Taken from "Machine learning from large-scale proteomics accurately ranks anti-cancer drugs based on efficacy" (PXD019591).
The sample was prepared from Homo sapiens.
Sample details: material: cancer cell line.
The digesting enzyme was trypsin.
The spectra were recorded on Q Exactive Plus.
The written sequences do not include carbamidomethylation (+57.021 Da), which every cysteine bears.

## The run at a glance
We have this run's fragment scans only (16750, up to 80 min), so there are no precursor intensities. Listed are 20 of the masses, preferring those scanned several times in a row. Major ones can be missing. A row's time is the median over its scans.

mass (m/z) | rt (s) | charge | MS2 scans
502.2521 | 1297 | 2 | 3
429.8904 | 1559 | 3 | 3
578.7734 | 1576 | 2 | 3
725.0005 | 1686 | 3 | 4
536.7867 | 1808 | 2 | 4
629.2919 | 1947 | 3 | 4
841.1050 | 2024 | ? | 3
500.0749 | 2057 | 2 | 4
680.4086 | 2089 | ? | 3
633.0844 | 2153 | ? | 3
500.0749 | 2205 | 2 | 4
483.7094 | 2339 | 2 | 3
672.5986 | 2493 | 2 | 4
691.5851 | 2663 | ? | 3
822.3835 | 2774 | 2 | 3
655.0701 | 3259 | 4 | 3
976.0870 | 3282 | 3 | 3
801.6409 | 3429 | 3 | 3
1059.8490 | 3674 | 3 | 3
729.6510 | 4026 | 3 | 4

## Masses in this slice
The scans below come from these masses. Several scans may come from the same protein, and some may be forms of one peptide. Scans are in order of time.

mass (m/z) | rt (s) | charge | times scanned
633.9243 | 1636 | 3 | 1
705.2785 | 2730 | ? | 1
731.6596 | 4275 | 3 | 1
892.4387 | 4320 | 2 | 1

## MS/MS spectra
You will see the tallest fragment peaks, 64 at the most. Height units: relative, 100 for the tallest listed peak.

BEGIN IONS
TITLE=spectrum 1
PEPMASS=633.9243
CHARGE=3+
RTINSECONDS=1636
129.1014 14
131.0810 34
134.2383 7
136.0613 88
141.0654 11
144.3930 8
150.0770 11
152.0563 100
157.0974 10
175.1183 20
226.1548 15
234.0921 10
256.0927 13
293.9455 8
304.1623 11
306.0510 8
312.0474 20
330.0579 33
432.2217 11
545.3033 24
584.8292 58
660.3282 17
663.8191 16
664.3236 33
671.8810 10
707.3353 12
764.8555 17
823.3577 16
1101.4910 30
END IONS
Peak identities: 175.12: y1; 304.16: y2; 432.22: y3; 545.30: y4; 660.33: y5; 1101.49: y9-H3PO4; 663.82: y11-H3PO4 2+; 707.34: y12-H3PO4 2+; 764.86: y13-H3PO4 2+; 141.07: b2-H2O; 256.09: b3-H2O; 131.08: a2
Proposed sequence: GTDDSPKDS(+79.97)QEDLQER, strong, 95%

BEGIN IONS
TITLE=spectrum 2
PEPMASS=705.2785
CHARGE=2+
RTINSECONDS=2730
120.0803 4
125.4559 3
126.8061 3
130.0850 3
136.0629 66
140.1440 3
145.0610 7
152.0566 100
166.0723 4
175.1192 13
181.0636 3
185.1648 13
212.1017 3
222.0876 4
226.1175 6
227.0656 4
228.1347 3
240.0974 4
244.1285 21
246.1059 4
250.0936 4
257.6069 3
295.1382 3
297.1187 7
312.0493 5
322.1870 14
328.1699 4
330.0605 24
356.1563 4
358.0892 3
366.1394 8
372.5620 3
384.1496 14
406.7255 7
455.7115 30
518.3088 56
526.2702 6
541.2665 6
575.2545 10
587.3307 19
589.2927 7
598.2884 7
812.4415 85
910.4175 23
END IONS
Peak identities: 175.12: y1; 322.19: y2; 518.31: y4; 910.42: y7; 455.71: y7 2+; 145.06: b2; 246.11: b3; 587.33: y5-H3PO4; 812.44: y7-H3PO4; 406.73: y7-H3PO4 2+; 226.12: internal-PQ; 120.08: imm(F)
Proposed sequence: SGTSS(+79.97)PQS(+79.97)PVFR, weak, 40% or SGTS(+79.97)SPQS(+79.97)PVFR, very weak, 35% or SGT(+79.97)SSPQS(+79.97)PVFR, very weak, 20%
These differ only in where the modification sits.

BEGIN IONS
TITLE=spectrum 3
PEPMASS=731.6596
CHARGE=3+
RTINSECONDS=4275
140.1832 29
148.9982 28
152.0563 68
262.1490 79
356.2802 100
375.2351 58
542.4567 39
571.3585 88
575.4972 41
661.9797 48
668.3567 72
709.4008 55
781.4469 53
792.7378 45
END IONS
Peak identities: 262.15: y2; 375.24: y3; 571.36: y5; 668.36: b7-H3PO4; 781.45: b8-H3PO4
Proposed sequence: S(+79.97)GSIVELIAGGGSSCS(+79.97)PVLSR, very weak, 35% or SGS(+79.97)IVELIAGGGSSCS(+79.97)PVLSR, very weak, 25% or S(+79.97)GSIVELIAGGGSS(+79.97)CSPVLSR, very weak, 10% or SGS(+79.97)IVELIAGGGSS(+79.97)CSPVLSR, very weak, 5%
These differ only in where the modification sits.

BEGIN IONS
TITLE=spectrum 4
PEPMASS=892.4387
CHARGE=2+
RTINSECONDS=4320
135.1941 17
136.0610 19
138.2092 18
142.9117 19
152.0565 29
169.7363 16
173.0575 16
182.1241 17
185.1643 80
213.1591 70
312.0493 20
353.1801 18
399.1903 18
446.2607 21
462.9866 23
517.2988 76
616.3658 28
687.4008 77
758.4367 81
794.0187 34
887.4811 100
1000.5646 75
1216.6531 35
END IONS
Peak identities: 446.26: y4; 517.30: y5; 616.37: y6; 687.40: y7; 758.44: y8; 887.48: y9; 1000.56: y10; 213.16: b2; 185.16: a2
Proposed sequence: VLS(+79.97)TSTDLEAAVADALK, weak, 45% or VLSTS(+79.97)TDLEAAVADALK, very weak, 35% or VLST(+79.97)STDLEAAVADALK, very weak, 15%
These differ only in where the modification sits.

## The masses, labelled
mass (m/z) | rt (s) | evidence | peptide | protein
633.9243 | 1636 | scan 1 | GTDDSPKDS(+79.97)QEDLQER | TCEAL3 (or a close relative)
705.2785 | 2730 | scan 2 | SGTSS(+79.97)PQS(+79.97)PVFR (site uncertain) | AFAP1
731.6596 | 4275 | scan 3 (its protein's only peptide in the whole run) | S(+79.97)GSIVELIAGGGSSCS(+79.97)PVLSR (only a guess) | HTT, if the peptide is right (rests on one peptide)
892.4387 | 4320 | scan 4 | VLS(+79.97)TSTDLEAAVADALK (site uncertain) | CLASP1